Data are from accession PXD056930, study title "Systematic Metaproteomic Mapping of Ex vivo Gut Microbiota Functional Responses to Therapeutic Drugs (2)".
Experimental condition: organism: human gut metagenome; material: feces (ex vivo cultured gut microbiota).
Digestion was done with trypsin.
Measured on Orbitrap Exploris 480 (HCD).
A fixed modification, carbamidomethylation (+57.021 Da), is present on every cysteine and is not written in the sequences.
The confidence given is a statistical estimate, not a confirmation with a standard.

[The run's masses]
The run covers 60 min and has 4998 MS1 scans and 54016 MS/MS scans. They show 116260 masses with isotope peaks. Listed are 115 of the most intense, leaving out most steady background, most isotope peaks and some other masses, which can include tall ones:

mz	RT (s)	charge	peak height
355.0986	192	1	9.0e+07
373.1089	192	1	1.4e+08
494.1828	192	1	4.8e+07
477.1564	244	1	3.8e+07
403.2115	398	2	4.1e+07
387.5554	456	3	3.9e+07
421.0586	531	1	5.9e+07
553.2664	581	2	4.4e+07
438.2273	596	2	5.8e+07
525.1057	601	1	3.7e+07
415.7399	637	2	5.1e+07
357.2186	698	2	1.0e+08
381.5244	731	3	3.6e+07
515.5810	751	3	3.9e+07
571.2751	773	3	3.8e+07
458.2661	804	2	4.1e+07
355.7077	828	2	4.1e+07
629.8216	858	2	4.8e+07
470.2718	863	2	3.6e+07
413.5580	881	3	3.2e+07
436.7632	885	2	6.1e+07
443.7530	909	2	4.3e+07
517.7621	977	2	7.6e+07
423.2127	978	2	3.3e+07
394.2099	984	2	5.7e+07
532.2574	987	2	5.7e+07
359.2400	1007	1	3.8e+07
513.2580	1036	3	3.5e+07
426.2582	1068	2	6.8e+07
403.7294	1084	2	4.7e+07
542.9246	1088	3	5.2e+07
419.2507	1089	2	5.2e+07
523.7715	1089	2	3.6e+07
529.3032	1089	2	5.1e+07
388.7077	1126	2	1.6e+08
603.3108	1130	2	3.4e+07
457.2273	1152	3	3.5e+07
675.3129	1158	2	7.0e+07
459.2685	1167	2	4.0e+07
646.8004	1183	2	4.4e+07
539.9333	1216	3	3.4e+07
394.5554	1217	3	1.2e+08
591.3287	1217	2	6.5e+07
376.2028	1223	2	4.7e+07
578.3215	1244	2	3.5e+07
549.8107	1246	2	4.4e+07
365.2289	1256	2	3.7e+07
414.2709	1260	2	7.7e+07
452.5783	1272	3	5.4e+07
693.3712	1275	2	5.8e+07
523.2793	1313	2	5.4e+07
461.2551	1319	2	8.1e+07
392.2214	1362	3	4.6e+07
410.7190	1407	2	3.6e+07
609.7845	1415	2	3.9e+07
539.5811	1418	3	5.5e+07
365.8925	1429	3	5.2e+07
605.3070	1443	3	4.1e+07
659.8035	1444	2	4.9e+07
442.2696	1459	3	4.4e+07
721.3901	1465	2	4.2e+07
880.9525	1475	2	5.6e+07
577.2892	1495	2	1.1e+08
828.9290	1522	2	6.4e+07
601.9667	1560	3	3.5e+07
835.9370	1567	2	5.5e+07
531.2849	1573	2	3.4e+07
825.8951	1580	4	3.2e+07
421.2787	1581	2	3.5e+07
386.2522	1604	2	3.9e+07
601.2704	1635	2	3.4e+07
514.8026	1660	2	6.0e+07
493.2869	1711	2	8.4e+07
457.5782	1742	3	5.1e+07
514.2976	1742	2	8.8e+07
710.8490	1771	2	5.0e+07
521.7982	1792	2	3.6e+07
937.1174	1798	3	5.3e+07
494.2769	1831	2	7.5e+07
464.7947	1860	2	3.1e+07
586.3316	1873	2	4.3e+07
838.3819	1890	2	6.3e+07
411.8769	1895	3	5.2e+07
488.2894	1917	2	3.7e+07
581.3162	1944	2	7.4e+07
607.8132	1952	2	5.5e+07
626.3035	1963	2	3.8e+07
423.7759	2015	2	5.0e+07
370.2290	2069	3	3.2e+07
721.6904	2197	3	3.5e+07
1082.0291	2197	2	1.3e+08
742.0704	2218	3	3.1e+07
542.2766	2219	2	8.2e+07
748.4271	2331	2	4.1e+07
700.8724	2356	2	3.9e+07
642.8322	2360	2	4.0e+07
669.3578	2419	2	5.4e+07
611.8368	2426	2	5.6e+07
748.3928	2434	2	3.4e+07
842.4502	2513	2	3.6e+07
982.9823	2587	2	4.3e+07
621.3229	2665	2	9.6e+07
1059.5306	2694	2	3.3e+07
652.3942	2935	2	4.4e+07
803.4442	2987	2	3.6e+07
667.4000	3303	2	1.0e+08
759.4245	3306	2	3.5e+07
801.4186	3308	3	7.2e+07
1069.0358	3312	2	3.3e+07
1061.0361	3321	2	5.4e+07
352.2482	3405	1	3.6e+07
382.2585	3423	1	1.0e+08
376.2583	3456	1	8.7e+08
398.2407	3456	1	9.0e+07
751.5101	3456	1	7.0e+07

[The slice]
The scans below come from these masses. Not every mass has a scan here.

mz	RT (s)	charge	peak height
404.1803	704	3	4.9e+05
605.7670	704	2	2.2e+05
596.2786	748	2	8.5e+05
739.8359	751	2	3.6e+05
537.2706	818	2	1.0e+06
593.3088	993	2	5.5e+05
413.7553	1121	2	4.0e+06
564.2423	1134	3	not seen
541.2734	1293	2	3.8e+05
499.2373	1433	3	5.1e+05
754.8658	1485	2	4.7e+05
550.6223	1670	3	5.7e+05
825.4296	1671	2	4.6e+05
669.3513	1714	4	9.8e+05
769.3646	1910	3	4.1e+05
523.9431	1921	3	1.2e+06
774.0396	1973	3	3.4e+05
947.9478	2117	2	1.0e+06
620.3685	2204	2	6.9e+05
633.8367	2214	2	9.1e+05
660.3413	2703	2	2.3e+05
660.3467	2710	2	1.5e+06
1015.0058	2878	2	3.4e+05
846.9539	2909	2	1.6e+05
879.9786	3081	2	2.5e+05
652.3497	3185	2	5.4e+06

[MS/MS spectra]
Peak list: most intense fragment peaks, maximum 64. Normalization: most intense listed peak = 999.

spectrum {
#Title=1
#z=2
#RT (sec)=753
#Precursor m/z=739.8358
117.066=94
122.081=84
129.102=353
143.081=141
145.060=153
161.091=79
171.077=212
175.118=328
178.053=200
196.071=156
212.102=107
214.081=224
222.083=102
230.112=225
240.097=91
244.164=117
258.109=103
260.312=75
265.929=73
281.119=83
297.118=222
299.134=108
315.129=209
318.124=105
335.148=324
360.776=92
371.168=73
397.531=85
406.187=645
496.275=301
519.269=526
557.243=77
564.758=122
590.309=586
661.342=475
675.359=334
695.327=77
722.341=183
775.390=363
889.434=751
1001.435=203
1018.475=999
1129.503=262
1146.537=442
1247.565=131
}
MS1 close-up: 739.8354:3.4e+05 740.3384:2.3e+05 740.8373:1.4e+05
Putative peptide: GSSTQENNAALACR (0.99)
Fragment annotation:
175.12  y1 +R
335.15  y2 +C
406.19  y3 +A
519.27  y4 +L
590.31  y5 +A
661.34  y6 +A
775.39  y7 +N
889.43  y8 +N
1018.48  y9 +E
1146.54  y10 +Q
1247.57  y11 +T
145.06  b2 +GS
318.12  y2-NH3
1001.44  y9-NH3
1129.50  y10-NH3
564.76  y10-H2O++
214.08  b3-H2O
315.13  b4-H2O
117.07  a2
143.08  int(AA)
212.10  int(TQ-H2O)
230.11  int(TQ)
240.10  int(QE-H2O)
258.11  int(QE)
371.17  int(NNAA)

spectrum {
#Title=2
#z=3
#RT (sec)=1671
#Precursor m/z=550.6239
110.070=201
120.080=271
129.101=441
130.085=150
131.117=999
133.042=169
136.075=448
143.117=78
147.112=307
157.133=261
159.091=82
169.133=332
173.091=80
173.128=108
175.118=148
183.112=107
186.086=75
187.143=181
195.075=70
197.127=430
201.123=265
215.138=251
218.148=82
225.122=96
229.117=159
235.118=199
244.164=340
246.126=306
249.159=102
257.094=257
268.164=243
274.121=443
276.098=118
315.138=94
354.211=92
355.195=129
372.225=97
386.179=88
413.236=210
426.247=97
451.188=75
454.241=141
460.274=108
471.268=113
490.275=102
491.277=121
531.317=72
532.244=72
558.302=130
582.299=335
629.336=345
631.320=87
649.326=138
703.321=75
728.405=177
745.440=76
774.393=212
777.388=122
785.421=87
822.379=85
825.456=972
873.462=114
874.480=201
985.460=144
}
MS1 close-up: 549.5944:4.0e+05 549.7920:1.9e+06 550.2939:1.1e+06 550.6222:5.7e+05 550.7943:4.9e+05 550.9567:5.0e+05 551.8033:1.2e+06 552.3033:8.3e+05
Putative peptide: HPSEVVQVGQELEAK (0.95)
Fragment annotation:
147.11  y1 +K
218.15  y2 +A
460.27  y4 +LE
774.39  y7 +GQE
873.46  y8 +V
235.12  b2 +HP
451.19  b4 +SE
649.33  b6 +VV
777.39  b7 +Q
129.10  y1-H2O
130.09  y1-NH3
201.12  y2-NH3
532.24  b5-H2O
631.32  b6-H2O
110.07  imm. H
Further peaks fit a co-eluting peptide: ICPVAWQPK, 2+, precursor 549.79. Ions: y2 244.16, b2 274.12, y3 372.23, y4 558.30, y5 629.34, y6 728.41, y7 825.46

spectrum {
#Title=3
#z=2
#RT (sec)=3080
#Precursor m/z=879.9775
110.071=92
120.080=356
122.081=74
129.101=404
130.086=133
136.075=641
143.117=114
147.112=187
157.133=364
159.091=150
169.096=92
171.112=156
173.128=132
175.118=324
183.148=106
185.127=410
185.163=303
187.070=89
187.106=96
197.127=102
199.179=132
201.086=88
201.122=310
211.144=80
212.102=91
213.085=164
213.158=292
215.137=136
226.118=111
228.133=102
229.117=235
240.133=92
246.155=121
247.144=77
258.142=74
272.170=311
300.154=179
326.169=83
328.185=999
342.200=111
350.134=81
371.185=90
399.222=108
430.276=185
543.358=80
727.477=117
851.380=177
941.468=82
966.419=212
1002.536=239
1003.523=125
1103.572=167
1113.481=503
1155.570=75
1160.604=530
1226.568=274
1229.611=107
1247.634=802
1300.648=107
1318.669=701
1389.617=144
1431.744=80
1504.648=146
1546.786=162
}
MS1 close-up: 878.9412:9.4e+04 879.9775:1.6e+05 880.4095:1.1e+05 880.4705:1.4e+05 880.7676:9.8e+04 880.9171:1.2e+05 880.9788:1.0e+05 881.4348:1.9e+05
Putative peptide: VLDIASGTCDLAIALAR (0.99)
Fragment annotation:
175.12  y1 +R
246.16  y2 +A
430.28  y4 +AL
543.36  y5 +I
727.48  y7 +LA
1002.54  y9 +CD
1103.57  y10 +T
1160.60  y11 +G
1247.63  y12 +S
1318.67  y13 +A
1431.74  y14 +I
1546.79  y15 +D
213.16  b2 +VL
328.19  b3 +D
1300.65  y13-H2O
185.16  a2
300.15  int(DIA)
342.20  int(LDI)
Further peaks fit a co-eluting peptide: ALADYLFDDESLMTR, 2+, precursor 880.41. Ions: b2 185.13, y8 966.42, y9 1113.48, y10 1226.57, y12 1504.65

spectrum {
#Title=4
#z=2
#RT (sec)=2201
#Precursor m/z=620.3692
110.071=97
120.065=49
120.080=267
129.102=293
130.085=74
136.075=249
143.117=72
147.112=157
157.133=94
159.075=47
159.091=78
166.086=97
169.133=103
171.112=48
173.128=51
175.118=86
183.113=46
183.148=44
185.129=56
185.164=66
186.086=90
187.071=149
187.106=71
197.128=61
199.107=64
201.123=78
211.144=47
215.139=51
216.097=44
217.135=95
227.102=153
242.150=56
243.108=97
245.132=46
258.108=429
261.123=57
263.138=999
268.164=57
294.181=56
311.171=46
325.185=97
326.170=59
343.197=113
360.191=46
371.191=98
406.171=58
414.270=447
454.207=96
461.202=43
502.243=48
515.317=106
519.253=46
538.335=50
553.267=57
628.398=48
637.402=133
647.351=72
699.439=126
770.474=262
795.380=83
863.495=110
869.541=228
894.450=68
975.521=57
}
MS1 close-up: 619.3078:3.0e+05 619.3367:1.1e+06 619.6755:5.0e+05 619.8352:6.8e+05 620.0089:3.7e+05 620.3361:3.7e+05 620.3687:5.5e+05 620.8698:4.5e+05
Putative peptide: ADAIVAAITPGLK (0.99)
Fragment annotation:
147.11  y1 +K
414.27  y4 +PGL
515.32  y5 +T
628.40  y6 +I
699.44  y7 +A
770.47  y8 +A
869.54  y9 +V
187.07  b2 +AD
258.11  b3 +A
371.19  b4 +I
129.10  y1-H2O
130.09  y1-NH3
159.08  a2
343.20  a4
242.15  int(VAA)
268.16  int(PGL)

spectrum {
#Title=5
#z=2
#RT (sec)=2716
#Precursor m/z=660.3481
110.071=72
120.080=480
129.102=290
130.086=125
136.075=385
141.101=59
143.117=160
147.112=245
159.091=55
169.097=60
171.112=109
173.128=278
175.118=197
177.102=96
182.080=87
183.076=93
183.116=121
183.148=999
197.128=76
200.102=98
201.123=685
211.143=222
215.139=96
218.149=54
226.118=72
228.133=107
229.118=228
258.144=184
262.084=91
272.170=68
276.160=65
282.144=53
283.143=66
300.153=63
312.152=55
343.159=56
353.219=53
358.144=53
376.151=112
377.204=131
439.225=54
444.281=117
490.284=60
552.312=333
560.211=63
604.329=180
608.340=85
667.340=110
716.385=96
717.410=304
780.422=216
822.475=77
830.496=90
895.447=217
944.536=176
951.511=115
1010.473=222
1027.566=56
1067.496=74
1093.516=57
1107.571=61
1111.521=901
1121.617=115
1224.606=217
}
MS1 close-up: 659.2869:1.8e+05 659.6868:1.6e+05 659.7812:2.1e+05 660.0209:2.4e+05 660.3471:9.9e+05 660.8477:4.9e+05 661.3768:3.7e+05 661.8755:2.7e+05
Putative peptide: DLM[+15.9949]NLLNLTEK (0.99)
Fragment annotation:
147.11  y1 +K
377.20  y3 +TE
490.28  y4 +L
604.33  y5 +N
717.41  y6 +L
830.50  y7 +L
944.54  y8 +N
229.12  b2 +DL
376.15  b3 +M[+15.9949]
129.10  y1-H2O
130.09  y1-NH3
258.14  y2-H2O
312.15  b3-CH4SO
358.14  b3-H2O
201.12  a2

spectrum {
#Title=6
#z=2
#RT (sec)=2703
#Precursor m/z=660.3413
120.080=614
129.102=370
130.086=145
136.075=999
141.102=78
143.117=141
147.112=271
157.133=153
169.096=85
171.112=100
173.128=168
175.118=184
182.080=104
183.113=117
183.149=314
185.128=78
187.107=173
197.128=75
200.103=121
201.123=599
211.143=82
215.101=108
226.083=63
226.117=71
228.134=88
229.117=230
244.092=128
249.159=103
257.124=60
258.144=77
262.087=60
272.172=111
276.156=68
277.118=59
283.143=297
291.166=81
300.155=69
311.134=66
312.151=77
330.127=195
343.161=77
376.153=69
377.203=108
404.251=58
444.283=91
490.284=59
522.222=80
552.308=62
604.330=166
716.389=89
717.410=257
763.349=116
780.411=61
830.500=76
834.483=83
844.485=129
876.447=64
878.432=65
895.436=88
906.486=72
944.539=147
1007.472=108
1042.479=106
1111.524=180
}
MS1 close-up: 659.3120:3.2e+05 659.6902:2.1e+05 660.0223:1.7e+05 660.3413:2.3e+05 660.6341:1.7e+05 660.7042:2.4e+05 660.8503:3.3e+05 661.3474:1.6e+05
The same precursor as scan 5 and at about the same time. Recurring here: scan 5's b3, y1, y3, y4, y5, y6, y7 and y8.
Putative peptide: DLM[+15.9949]NLLNLTEK (0.90)
Fragment annotation:
147.11  y1 +K
276.16  y2 +E
377.20  y3 +T
490.28  y4 +L
604.33  y5 +N
717.41  y6 +L
830.50  y7 +L
944.54  y8 +N
229.12  b2 +DL
376.15  b3 +M[+15.9949]
129.10  y1-H2O
130.09  y1-NH3
258.14  y2-H2O
201.12  a2

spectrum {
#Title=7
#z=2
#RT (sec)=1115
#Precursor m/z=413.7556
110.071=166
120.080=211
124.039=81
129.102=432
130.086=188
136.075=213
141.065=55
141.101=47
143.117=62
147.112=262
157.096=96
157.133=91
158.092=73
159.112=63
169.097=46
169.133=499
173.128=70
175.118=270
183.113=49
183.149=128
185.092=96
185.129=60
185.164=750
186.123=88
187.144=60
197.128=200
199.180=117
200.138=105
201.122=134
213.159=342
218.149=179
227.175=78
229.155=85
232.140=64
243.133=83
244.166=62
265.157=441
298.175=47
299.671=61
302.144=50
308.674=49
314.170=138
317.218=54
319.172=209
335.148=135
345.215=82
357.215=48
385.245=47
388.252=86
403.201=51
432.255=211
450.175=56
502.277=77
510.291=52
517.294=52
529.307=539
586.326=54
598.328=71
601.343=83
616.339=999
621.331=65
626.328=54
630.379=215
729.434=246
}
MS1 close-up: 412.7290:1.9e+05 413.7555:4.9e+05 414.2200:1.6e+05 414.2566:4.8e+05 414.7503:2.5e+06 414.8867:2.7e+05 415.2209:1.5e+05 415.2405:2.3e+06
Putative peptide: IVPAEVAK (0.85); something unlisted (0.15)
Fragment annotation:
147.11  y1 +K
218.15  y2 +A
317.22  y3 +V
517.29  y5 +AE
357.22  y7++ +VP
213.16  b2 +IV
510.29  b5 +PAE
129.10  y1-H2O
130.09  y1-NH3
200.14  y2-H2O
201.12  y2-NH3
185.16  a2

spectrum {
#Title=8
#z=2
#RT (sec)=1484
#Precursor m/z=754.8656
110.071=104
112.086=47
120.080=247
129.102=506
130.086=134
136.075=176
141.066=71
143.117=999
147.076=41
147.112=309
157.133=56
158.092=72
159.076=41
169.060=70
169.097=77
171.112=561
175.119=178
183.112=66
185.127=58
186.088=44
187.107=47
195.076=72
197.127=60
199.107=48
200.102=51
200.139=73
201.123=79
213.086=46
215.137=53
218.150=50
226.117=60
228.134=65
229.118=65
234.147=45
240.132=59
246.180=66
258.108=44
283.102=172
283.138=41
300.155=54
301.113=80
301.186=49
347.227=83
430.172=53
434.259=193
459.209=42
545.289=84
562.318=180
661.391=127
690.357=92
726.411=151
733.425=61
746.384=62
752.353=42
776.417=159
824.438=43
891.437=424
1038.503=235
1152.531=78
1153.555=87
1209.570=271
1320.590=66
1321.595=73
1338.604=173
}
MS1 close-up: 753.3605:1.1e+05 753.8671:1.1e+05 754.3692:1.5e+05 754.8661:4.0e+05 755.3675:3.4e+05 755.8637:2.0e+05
Putative peptide: AVEGNFDDVQSTVK (0.99)
Fragment annotation:
147.11  y1 +K
246.18  y2 +V
347.23  y3 +T
434.26  y4 +S
562.32  y5 +Q
661.39  y6 +V
776.42  y7 +D
891.44  y8 +D
1038.50  y9 +F
1209.57  y11 +GN
1338.60  y12 +E
171.11  b2 +AV
300.16  b3 +E
129.10  y1-H2O
130.09  y1-NH3
545.29  y5-NH3
1320.59  y12-H2O
1321.60  y12-NH3
143.12  a2
183.11  int(TV-H2O)
200.14  int(VQ-CO)
201.12  int(TV)
228.13  int(VQ)
229.12  int(VE)
283.10  int(EGN-H2O)
301.11  int(EGN)
120.08  imm. F

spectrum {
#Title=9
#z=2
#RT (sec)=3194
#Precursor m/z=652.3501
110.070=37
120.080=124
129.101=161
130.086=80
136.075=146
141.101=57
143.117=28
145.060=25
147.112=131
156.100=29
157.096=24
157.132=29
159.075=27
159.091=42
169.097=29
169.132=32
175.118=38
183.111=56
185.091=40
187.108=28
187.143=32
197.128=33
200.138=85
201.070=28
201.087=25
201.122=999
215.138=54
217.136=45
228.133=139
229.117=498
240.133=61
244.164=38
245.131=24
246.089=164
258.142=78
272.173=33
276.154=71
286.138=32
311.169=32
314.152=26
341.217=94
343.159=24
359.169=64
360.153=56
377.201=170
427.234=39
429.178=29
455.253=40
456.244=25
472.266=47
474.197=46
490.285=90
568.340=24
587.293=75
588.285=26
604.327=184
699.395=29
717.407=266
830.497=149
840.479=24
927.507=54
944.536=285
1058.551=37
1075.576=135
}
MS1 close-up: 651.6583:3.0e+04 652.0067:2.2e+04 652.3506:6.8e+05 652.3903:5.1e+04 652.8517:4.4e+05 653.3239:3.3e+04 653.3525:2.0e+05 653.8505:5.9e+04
Relative to scan 6, the neutral mass is about 15.98 Da lighter. Recurring here: that scan's y1, y2, y3, y4, y5, y6, y7 and y8.
Putative peptide: DLMNLLNLTEK (0.99)
Fragment annotation:
147.11  y1 +K
276.15  y2 +E
377.20  y3 +T
490.29  y4 +L
604.33  y5 +N
717.41  y6 +L
830.50  y7 +L
944.54  y8 +N
1075.58  y9 +M
229.12  b2 +DL
360.15  b3 +M
474.20  b4 +N
129.10  y1-H2O
130.09  y1-NH3
258.14  y2-H2O
699.40  y6-H2O
1058.55  y9-NH3
201.12  a2
187.14  int(LT-CO)
197.13  int(LT-H2O)
200.14  int(NL-CO)
215.14  int(LT)
217.14  int(LM-CO)
228.13  int(NL)
245.13  int(LM)
246.09  int(MN)
341.22  int(NLL)

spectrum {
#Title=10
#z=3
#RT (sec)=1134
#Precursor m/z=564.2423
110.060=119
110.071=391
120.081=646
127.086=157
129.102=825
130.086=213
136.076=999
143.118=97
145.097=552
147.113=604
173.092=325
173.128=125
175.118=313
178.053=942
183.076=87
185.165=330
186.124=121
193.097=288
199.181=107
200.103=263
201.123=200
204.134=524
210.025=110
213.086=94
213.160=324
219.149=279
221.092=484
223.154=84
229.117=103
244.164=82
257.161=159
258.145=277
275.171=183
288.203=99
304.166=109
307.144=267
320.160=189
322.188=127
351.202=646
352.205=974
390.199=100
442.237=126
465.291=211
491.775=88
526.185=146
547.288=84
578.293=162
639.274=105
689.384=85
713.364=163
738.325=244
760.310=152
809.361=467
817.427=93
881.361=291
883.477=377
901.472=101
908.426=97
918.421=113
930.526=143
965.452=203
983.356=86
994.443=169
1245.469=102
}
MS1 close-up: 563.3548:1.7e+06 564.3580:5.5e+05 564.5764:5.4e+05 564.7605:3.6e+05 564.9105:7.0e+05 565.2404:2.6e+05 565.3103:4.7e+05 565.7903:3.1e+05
Putative peptide: ATNGDTHLGGDDFDQK (0.90)
Fragment annotation:
147.11  y1 +K
275.17  y2 +Q
390.20  y3 +D
881.36  y8
994.44  y9 +L
173.09  b2 +AT
129.10  y1-H2O
130.09  y1-NH3
257.16  y2-H2O
258.15  y2-NH3
145.10  a2
110.07  imm. H
120.08  imm. F

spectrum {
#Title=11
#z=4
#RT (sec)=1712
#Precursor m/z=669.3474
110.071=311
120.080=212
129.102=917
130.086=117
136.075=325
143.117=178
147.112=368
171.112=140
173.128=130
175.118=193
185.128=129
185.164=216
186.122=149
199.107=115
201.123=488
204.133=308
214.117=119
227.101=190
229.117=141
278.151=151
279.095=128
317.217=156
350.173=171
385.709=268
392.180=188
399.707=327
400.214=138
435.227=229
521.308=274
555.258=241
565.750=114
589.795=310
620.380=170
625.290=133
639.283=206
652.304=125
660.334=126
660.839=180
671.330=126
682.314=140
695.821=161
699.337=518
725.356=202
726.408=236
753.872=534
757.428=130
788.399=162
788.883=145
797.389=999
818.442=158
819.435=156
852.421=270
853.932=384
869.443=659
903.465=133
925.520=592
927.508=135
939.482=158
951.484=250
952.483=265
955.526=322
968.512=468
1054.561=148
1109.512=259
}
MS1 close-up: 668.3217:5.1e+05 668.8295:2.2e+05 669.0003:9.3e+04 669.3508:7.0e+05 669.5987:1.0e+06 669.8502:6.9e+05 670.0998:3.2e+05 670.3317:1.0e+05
Putative peptide: DLNKNNVAVISGGGAGH[+15.9949]EPAHVGFIGK (0.65); something unlisted (0.35)
Fragment annotation:
147.11  y1 +K
204.13  y2 +G
317.22  y3 +I
521.31  y5 +GF
757.43  y7 +HV
925.52  y9 +PA
1054.56  y10 +E
725.36  y15++
753.87  y16++ +G
797.39  y17++ +S
853.93  y18++ +I
903.47  y19++ +V
229.12  b2 +DL
699.34  b6
350.17  b6++
399.71  b7++ +V
869.44  b8 +A
435.23  b8++
968.51  b9 +V
129.10  y1-H2O
130.09  y1-NH3
186.12  y2-H2O
682.31  b6-NH3
852.42  b8-NH3
951.48  b9-NH3
201.12  a2
143.12  int(VA-CO)
171.11  int(VA)
199.11  int(EP-CO)
214.12  int(NV)
227.10  int(EP)
110.07  imm. H
120.08  imm. F
952.48  b9-NH3 iso1

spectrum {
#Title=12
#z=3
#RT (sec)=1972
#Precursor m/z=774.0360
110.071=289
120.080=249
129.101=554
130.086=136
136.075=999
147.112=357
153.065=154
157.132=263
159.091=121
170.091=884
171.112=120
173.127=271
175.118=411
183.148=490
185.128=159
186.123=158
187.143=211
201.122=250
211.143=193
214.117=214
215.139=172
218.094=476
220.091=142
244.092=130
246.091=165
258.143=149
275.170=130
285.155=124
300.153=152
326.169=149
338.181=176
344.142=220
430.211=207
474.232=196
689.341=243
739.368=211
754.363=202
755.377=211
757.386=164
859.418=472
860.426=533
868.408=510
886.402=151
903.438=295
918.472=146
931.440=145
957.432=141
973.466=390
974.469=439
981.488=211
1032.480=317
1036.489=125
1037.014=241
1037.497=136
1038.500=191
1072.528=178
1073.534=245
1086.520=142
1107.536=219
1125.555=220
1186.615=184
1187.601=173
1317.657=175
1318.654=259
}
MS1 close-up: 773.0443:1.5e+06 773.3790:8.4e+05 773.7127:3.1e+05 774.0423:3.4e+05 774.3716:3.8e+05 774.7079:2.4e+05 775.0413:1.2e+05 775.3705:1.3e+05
Putative peptide: unknown

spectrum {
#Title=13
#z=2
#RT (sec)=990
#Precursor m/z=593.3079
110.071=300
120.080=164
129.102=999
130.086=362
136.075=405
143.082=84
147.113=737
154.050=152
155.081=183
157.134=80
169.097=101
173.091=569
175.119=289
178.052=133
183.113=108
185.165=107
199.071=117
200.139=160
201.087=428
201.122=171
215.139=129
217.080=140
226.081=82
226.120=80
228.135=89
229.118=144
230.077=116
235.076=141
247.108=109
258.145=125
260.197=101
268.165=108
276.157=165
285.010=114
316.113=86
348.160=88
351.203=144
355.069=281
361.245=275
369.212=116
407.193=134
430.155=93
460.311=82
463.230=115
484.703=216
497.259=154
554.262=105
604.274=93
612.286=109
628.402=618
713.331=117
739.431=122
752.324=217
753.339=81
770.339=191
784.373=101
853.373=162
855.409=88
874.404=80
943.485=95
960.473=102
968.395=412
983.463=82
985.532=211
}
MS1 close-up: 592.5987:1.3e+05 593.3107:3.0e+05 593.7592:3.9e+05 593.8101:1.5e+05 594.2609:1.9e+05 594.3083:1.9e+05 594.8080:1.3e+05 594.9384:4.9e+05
Putative peptide: AEDNQPAVTIK (0.99)
Fragment annotation:
147.11  y1 +K
260.20  y2 +I
361.25  y3 +T
460.31  y4 +V
628.40  y6 +PA
985.53  y9 +DNQ
201.09  b2 +AE
316.11  b3 +D
430.16  b4 +N
129.10  y1-H2O
130.09  y1-NH3
739.43  y7-NH3
173.09  a2
268.17  int(PAV)
369.21  int(PAVT)

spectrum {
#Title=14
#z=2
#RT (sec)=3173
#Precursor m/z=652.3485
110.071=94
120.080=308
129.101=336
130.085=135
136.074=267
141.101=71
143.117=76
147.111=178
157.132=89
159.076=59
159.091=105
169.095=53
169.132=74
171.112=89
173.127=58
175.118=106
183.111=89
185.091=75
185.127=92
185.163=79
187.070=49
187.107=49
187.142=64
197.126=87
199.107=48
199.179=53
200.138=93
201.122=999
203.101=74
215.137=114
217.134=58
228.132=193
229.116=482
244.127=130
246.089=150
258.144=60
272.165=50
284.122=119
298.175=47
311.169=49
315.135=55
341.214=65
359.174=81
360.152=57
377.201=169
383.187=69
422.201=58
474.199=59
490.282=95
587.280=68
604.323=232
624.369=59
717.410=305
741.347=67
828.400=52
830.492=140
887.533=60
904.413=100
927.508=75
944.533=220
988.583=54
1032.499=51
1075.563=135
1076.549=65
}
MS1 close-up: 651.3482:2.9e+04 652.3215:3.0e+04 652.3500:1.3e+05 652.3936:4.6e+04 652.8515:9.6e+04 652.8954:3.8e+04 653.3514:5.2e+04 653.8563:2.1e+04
The same precursor as scan 9 and at about the same time. The peaks in common include that scan's y1, y3, y4, y5, y6, y7, y8 and y9.
Putative peptide: DLMNLLNLTEK (0.99)
Fragment annotation:
147.11  y1 +K
377.20  y3 +TE
490.28  y4 +L
604.32  y5 +N
717.41  y6 +L
830.49  y7 +L
944.53  y8 +N
1075.56  y9 +M
229.12  b2 +DL
360.15  b3 +M
474.20  b4 +N
587.28  b5 +L
129.10  y1-H2O
130.09  y1-NH3
258.14  y2-H2O
927.51  y8-NH3
201.12  a2
187.14  int(LT-CO)
197.13  int(LT-H2O)
200.14  int(NL-CO)
215.14  int(LT)
228.13  int(NL)
246.09  int(MN)
341.21  int(NLL)
359.17  int(LMN)

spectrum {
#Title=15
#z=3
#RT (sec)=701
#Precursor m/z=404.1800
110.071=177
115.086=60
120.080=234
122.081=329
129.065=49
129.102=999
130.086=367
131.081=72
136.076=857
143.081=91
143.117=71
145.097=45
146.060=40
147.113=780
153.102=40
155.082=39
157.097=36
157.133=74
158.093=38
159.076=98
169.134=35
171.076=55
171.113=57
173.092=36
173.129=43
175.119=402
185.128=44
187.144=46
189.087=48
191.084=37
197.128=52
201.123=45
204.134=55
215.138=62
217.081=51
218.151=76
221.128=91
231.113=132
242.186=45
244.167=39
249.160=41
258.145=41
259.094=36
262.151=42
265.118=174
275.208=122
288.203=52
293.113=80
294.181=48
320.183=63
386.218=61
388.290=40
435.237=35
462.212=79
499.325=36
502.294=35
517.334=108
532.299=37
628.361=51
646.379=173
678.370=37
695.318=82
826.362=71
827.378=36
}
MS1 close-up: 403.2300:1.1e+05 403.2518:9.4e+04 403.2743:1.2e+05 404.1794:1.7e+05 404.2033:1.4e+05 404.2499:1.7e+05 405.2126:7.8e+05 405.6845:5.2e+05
Putative peptide: TDAPMMECKK (0.99)
Fragment annotation:
147.11  y1 +K
275.21  y2 +K
435.24  y3 +C
695.32  y5 +ME
826.36  y6 +M
462.21  y7++ +P
217.08  b2 +TD
129.10  y1-H2O
130.09  y1-NH3
189.09  a2

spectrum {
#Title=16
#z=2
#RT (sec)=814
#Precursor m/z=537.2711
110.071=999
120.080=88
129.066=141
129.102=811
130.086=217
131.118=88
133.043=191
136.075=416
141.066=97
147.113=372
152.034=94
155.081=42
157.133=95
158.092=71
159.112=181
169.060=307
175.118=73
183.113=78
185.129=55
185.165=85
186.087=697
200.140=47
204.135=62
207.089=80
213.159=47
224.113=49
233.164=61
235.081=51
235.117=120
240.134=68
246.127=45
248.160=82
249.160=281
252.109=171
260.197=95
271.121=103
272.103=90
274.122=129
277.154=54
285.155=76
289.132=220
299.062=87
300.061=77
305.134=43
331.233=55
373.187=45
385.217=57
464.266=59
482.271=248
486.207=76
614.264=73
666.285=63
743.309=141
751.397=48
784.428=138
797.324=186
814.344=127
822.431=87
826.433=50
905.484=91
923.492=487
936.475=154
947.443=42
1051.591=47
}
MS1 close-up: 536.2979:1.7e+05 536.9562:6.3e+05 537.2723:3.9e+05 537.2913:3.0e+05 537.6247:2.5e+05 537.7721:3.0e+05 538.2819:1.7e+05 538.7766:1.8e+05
Putative peptide: HNAYQEALK (0.95); HNAYQEAIK (0.05)
I/L variants: identical fragment masses.
Fragment annotation (top candidate):
147.11  y1 +K
260.20  y2 +L
331.23  y3 +A
751.40  y6 +YQE
822.43  y7 +A
936.48  y8 +N
252.11  b2 +HN
486.21  b4 +AY
614.26  b5 +Q
743.31  b6 +E
814.34  b7 +A
129.10  y1-H2O
130.09  y1-NH3
235.08  b2-NH3
305.13  b3-H2O
797.32  b7-NH3
224.11  a2
110.07  imm. H
136.08  imm. Y

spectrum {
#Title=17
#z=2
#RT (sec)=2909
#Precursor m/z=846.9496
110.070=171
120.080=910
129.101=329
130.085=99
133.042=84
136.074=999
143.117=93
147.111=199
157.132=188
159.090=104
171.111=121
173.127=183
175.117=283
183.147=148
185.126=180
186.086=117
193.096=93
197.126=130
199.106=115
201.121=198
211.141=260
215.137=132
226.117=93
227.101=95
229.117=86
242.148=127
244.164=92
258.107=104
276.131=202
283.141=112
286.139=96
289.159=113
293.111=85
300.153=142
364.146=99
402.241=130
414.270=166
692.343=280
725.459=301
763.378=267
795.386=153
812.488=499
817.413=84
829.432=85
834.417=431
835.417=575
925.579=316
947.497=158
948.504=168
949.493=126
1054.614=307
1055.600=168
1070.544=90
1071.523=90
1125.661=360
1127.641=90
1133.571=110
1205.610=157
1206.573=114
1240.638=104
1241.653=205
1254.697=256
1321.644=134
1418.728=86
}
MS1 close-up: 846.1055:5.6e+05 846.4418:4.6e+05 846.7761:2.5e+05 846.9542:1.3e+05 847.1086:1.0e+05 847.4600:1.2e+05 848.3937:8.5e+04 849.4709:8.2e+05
Putative peptide: GAFYEAEISPLIIGGR (0.99)
Fragment annotation:
175.12  y1 +R
289.16  y3 +GG
402.24  y4 +I
725.46  y7 +PLI
812.49  y8 +S
925.58  y9 +I
1054.61  y10 +E
1254.70  y12 +EA
276.13  b3 +GAF
364.15  int(YEA)
120.08  imm. F
136.07  imm. Y
Further peaks fit a co-eluting peptide: LADIGRVEESLGYNAIAAGFQGQR, 3+, precursor 845.77. Ions: b2 185.13, b3 300.15, y6 692.34, y7 763.38, y8 834.42, y9 947.50, b12 1240.64

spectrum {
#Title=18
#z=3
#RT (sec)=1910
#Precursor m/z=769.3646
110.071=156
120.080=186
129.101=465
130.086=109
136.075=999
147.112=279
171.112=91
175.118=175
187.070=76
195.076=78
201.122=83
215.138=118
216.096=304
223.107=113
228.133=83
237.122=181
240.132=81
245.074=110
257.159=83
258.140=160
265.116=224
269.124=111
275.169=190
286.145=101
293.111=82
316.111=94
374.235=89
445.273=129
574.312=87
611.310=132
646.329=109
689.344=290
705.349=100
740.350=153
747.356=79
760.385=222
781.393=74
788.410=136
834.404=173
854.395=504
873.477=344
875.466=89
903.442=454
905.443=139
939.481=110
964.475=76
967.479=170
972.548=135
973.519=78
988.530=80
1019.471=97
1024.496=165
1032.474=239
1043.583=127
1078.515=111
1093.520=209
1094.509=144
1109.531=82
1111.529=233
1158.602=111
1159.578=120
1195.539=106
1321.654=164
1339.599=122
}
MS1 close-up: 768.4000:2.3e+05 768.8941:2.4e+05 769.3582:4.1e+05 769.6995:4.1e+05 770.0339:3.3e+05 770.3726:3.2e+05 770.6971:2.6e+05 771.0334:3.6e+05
Putative peptide: ERPIDENLGSYEDVDEAVQK (0.99)
Fragment annotation:
147.11  y1 +K
275.17  y2 +Q
374.24  y3 +V
445.27  y4 +A
574.31  y5 +E
689.34  y6 +D
788.41  y7 +V
903.44  y8 +D
1032.47  y9 +E
1195.54  y10 +Y
1339.60  y12 +GS
286.15  b2 +ER
611.31  b5 +PID
740.35  b6 +E
854.40  b7 +N
967.48  b8 +L
1024.50  b9 +G
1111.53  b10 +S
129.10  y1-H2O
130.09  y1-NH3
257.16  y2-H2O
258.14  y2-NH3
269.12  b2-NH3
240.13  b4-NH3++
1093.52  b10-H2O
1094.51  b10-NH3
939.48  a8
171.11  int(LG)
228.13  int(NL)
245.07  int(DE)
265.12  int(YE-CO)
293.11  int(YE)
316.11  int(DEA)
136.08  imm. Y

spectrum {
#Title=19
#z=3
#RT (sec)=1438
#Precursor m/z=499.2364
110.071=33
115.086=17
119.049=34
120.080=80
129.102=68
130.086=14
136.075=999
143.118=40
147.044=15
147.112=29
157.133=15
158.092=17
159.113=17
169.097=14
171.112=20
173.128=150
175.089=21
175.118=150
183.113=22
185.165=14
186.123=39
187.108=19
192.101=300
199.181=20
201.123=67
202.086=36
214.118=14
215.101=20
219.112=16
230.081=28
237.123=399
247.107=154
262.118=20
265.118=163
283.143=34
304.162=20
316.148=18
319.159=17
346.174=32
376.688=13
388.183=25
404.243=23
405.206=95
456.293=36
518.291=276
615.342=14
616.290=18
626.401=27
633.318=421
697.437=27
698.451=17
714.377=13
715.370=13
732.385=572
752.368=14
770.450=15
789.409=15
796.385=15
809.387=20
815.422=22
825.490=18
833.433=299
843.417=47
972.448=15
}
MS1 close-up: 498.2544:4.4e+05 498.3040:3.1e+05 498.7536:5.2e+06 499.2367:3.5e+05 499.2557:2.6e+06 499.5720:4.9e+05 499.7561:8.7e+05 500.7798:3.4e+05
Putative peptide: YFNVYGPNEQHK (0.50); VDVEESFGLDTER (0.15); something unlisted (0.35)
More than one peptide fits the precursor and some of the fragments.
Fragment annotation (top candidate):
147.11  y1 +K
752.37  y6
376.69  y6++
809.39  y7 +G
972.45  y8 +Y
129.10  y1-H2O
130.09  y1-NH3
319.16  y5-H2O++
283.14  a2
110.07  imm. H
120.08  imm. F
136.08  imm. Y

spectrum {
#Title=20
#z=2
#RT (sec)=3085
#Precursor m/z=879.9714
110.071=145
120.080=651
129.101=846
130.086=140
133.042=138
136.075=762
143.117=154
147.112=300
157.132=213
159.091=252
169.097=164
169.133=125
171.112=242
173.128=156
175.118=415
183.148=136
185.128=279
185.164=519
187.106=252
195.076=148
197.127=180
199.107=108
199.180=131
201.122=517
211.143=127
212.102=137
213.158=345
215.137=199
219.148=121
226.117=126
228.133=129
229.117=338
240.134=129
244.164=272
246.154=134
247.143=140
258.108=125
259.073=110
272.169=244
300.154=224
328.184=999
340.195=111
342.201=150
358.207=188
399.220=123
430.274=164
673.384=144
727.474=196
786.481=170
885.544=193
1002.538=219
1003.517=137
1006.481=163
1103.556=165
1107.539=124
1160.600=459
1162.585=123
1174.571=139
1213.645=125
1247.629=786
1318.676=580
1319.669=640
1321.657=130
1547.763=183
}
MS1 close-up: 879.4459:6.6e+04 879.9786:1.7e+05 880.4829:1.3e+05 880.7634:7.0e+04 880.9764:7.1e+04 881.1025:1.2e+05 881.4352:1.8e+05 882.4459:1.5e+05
Same precursor as scan 3 and at about the same time. Shared peaks include that scan's y1, y2, y4, y7, y9, y11, y12 and y13.
Putative peptide: VLDIASGTCDLAIALAR (0.99)
Fragment annotation:
175.12  y1 +R
246.15  y2 +A
430.27  y4 +AL
727.47  y7 +LAI
1002.54  y9 +CD
1160.60  y11 +GT
1247.63  y12 +S
1318.68  y13 +A
213.16  b2 +VL
328.18  b3 +D
185.16  a2
300.15  int(DIA)
342.20  int(LDI)
133.04  imm. C(cam)
1319.67  y13 iso1

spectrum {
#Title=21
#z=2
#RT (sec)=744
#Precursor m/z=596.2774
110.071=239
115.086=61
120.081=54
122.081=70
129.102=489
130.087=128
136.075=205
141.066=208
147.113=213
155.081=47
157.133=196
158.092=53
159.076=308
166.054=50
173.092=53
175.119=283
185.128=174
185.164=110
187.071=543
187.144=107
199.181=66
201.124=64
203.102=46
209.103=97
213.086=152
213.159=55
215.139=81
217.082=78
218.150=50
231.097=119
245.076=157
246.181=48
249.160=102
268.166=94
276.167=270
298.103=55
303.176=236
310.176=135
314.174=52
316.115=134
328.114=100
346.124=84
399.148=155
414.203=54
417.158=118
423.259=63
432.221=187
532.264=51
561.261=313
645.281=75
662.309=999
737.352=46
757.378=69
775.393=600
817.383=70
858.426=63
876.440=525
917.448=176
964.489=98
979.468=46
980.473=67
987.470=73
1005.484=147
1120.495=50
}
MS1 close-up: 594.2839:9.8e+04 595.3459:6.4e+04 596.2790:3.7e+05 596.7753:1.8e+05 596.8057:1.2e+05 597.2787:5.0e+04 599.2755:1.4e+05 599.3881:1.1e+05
Putative peptide: ADETLTEEQR (0.99)
Fragment annotation:
175.12  y1 +R
303.18  y2 +Q
432.22  y3 +E
561.26  y4 +E
662.31  y5 +T
775.39  y6 +L
876.44  y7 +T
1005.48  y8 +E
187.07  b2 +AD
316.12  b3 +E
417.16  b4 +T
158.09  y1-NH3
645.28  y5-NH3
757.38  y6-H2O
858.43  y7-H2O
987.47  y8-H2O
298.10  b3-H2O
399.15  b4-H2O
159.08  a2
187.14  int(TL-CO)
203.10  int(ET-CO)
213.09  int(ET-H2O)
215.14  int(TL)
217.08  int(DE-CO)
231.10  int(ET)
245.08  int(DE)
328.11  int(DET-H2O)
346.12  int(DET)

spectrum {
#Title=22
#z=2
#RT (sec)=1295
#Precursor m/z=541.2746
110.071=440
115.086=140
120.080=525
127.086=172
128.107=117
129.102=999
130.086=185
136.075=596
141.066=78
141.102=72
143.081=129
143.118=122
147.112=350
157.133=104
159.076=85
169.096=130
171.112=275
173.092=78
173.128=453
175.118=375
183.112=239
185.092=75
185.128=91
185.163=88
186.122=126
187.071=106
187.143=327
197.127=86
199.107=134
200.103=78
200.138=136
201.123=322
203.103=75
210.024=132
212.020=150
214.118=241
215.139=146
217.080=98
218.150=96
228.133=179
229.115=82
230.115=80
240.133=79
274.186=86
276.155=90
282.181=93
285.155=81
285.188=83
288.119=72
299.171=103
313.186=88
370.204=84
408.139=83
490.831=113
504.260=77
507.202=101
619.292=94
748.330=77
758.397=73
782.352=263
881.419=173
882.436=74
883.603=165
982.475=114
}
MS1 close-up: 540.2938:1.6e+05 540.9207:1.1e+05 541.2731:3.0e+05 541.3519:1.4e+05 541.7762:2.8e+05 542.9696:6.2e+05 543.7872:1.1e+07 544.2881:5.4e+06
Putative peptide: VTVYDEVEK (0.99)
Fragment annotation:
147.11  y1 +K
276.16  y2 +E
504.26  y4 +EV
619.29  y5 +D
782.35  y6 +Y
881.42  y7 +V
982.48  y8 +T
201.12  b2 +VT
129.10  y1-H2O
130.09  y1-NH3
183.11  b2-H2O
282.18  b3-H2O
173.13  a2
408.14  int(YDE)
136.08  imm. Y

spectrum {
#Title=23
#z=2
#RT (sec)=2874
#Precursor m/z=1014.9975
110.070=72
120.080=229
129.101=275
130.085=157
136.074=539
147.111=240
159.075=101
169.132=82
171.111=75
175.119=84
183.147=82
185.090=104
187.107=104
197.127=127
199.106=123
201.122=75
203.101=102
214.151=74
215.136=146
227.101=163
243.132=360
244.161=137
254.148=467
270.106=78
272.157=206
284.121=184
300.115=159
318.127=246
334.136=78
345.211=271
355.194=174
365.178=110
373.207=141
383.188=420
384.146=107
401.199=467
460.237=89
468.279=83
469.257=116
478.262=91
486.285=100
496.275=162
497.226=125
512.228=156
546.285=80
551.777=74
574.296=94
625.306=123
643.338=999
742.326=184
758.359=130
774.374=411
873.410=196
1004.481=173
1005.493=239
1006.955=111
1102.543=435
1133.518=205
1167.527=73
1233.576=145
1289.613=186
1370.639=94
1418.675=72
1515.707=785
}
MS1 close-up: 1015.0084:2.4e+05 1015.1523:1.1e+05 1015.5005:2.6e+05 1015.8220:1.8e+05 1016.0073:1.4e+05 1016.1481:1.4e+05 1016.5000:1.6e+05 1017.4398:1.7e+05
Putative peptide: GTIELPEGVEMVMPGDNIK (0.99)
Fragment annotation:
147.11  y1 +K
546.29  y5
643.34  y6 +P
774.37  y7 +M
1004.48  y9 +MV
1133.52  y10 +E
1289.61  y12 +GV
1418.68  y13 +E
1515.71  y14 +P
758.36  y14++
159.08  b2 +GT
272.16  b3 +I
401.20  b4 +E
129.10  y1-H2O
130.09  y1-NH3
254.15  b3-H2O
383.19  b4-H2O
496.28  b5-H2O
244.16  a3
373.21  a4
197.13  int(TI-H2O)
199.11  int(PE-CO)
215.14  int(TI)
227.10  int(PE)
243.13  int(IE)
270.11  int(PGD)
284.12  int(PEG)
384.15  int(PGDN)
512.23  int(PEGVE)

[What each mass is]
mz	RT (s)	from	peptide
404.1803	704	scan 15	TDAPMMECKK
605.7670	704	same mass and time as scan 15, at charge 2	TDAPMMECKK
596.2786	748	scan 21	ADETLTEEQR
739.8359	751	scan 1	GSSTQENNAALACR
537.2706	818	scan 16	HNAYQEALK
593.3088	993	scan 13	AEDNQPAVTIK
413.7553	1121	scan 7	IVPAEVAK
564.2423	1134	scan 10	ATNGDTHLGGDDFDQK
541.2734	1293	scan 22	VTVYDEVEK
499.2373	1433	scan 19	YFNVYGPNEQHK (uncertain)
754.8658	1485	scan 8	AVEGNFDDVQSTVK
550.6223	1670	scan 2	HPSEVVQVGQELEAK
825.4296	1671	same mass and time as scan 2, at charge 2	HPSEVVQVGQELEAK
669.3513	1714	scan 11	DLNKNNVAVISGGGAGH[+15.9949]EPAHVGFIGK (uncertain)
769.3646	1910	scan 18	ERPIDENLGSYEDVDEAVQK
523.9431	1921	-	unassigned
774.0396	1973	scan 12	unassigned
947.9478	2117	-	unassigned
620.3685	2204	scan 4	ADAIVAAITPGLK
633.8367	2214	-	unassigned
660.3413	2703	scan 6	DLM[+15.9949]NLLNLTEK
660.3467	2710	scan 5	DLM[+15.9949]NLLNLTEK
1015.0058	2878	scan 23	GTIELPEGVEMVMPGDNIK
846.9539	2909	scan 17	GAFYEAEISPLIIGGR
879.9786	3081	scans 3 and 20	VLDIASGTCDLAIALAR
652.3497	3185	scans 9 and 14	DLMNLLNLTEK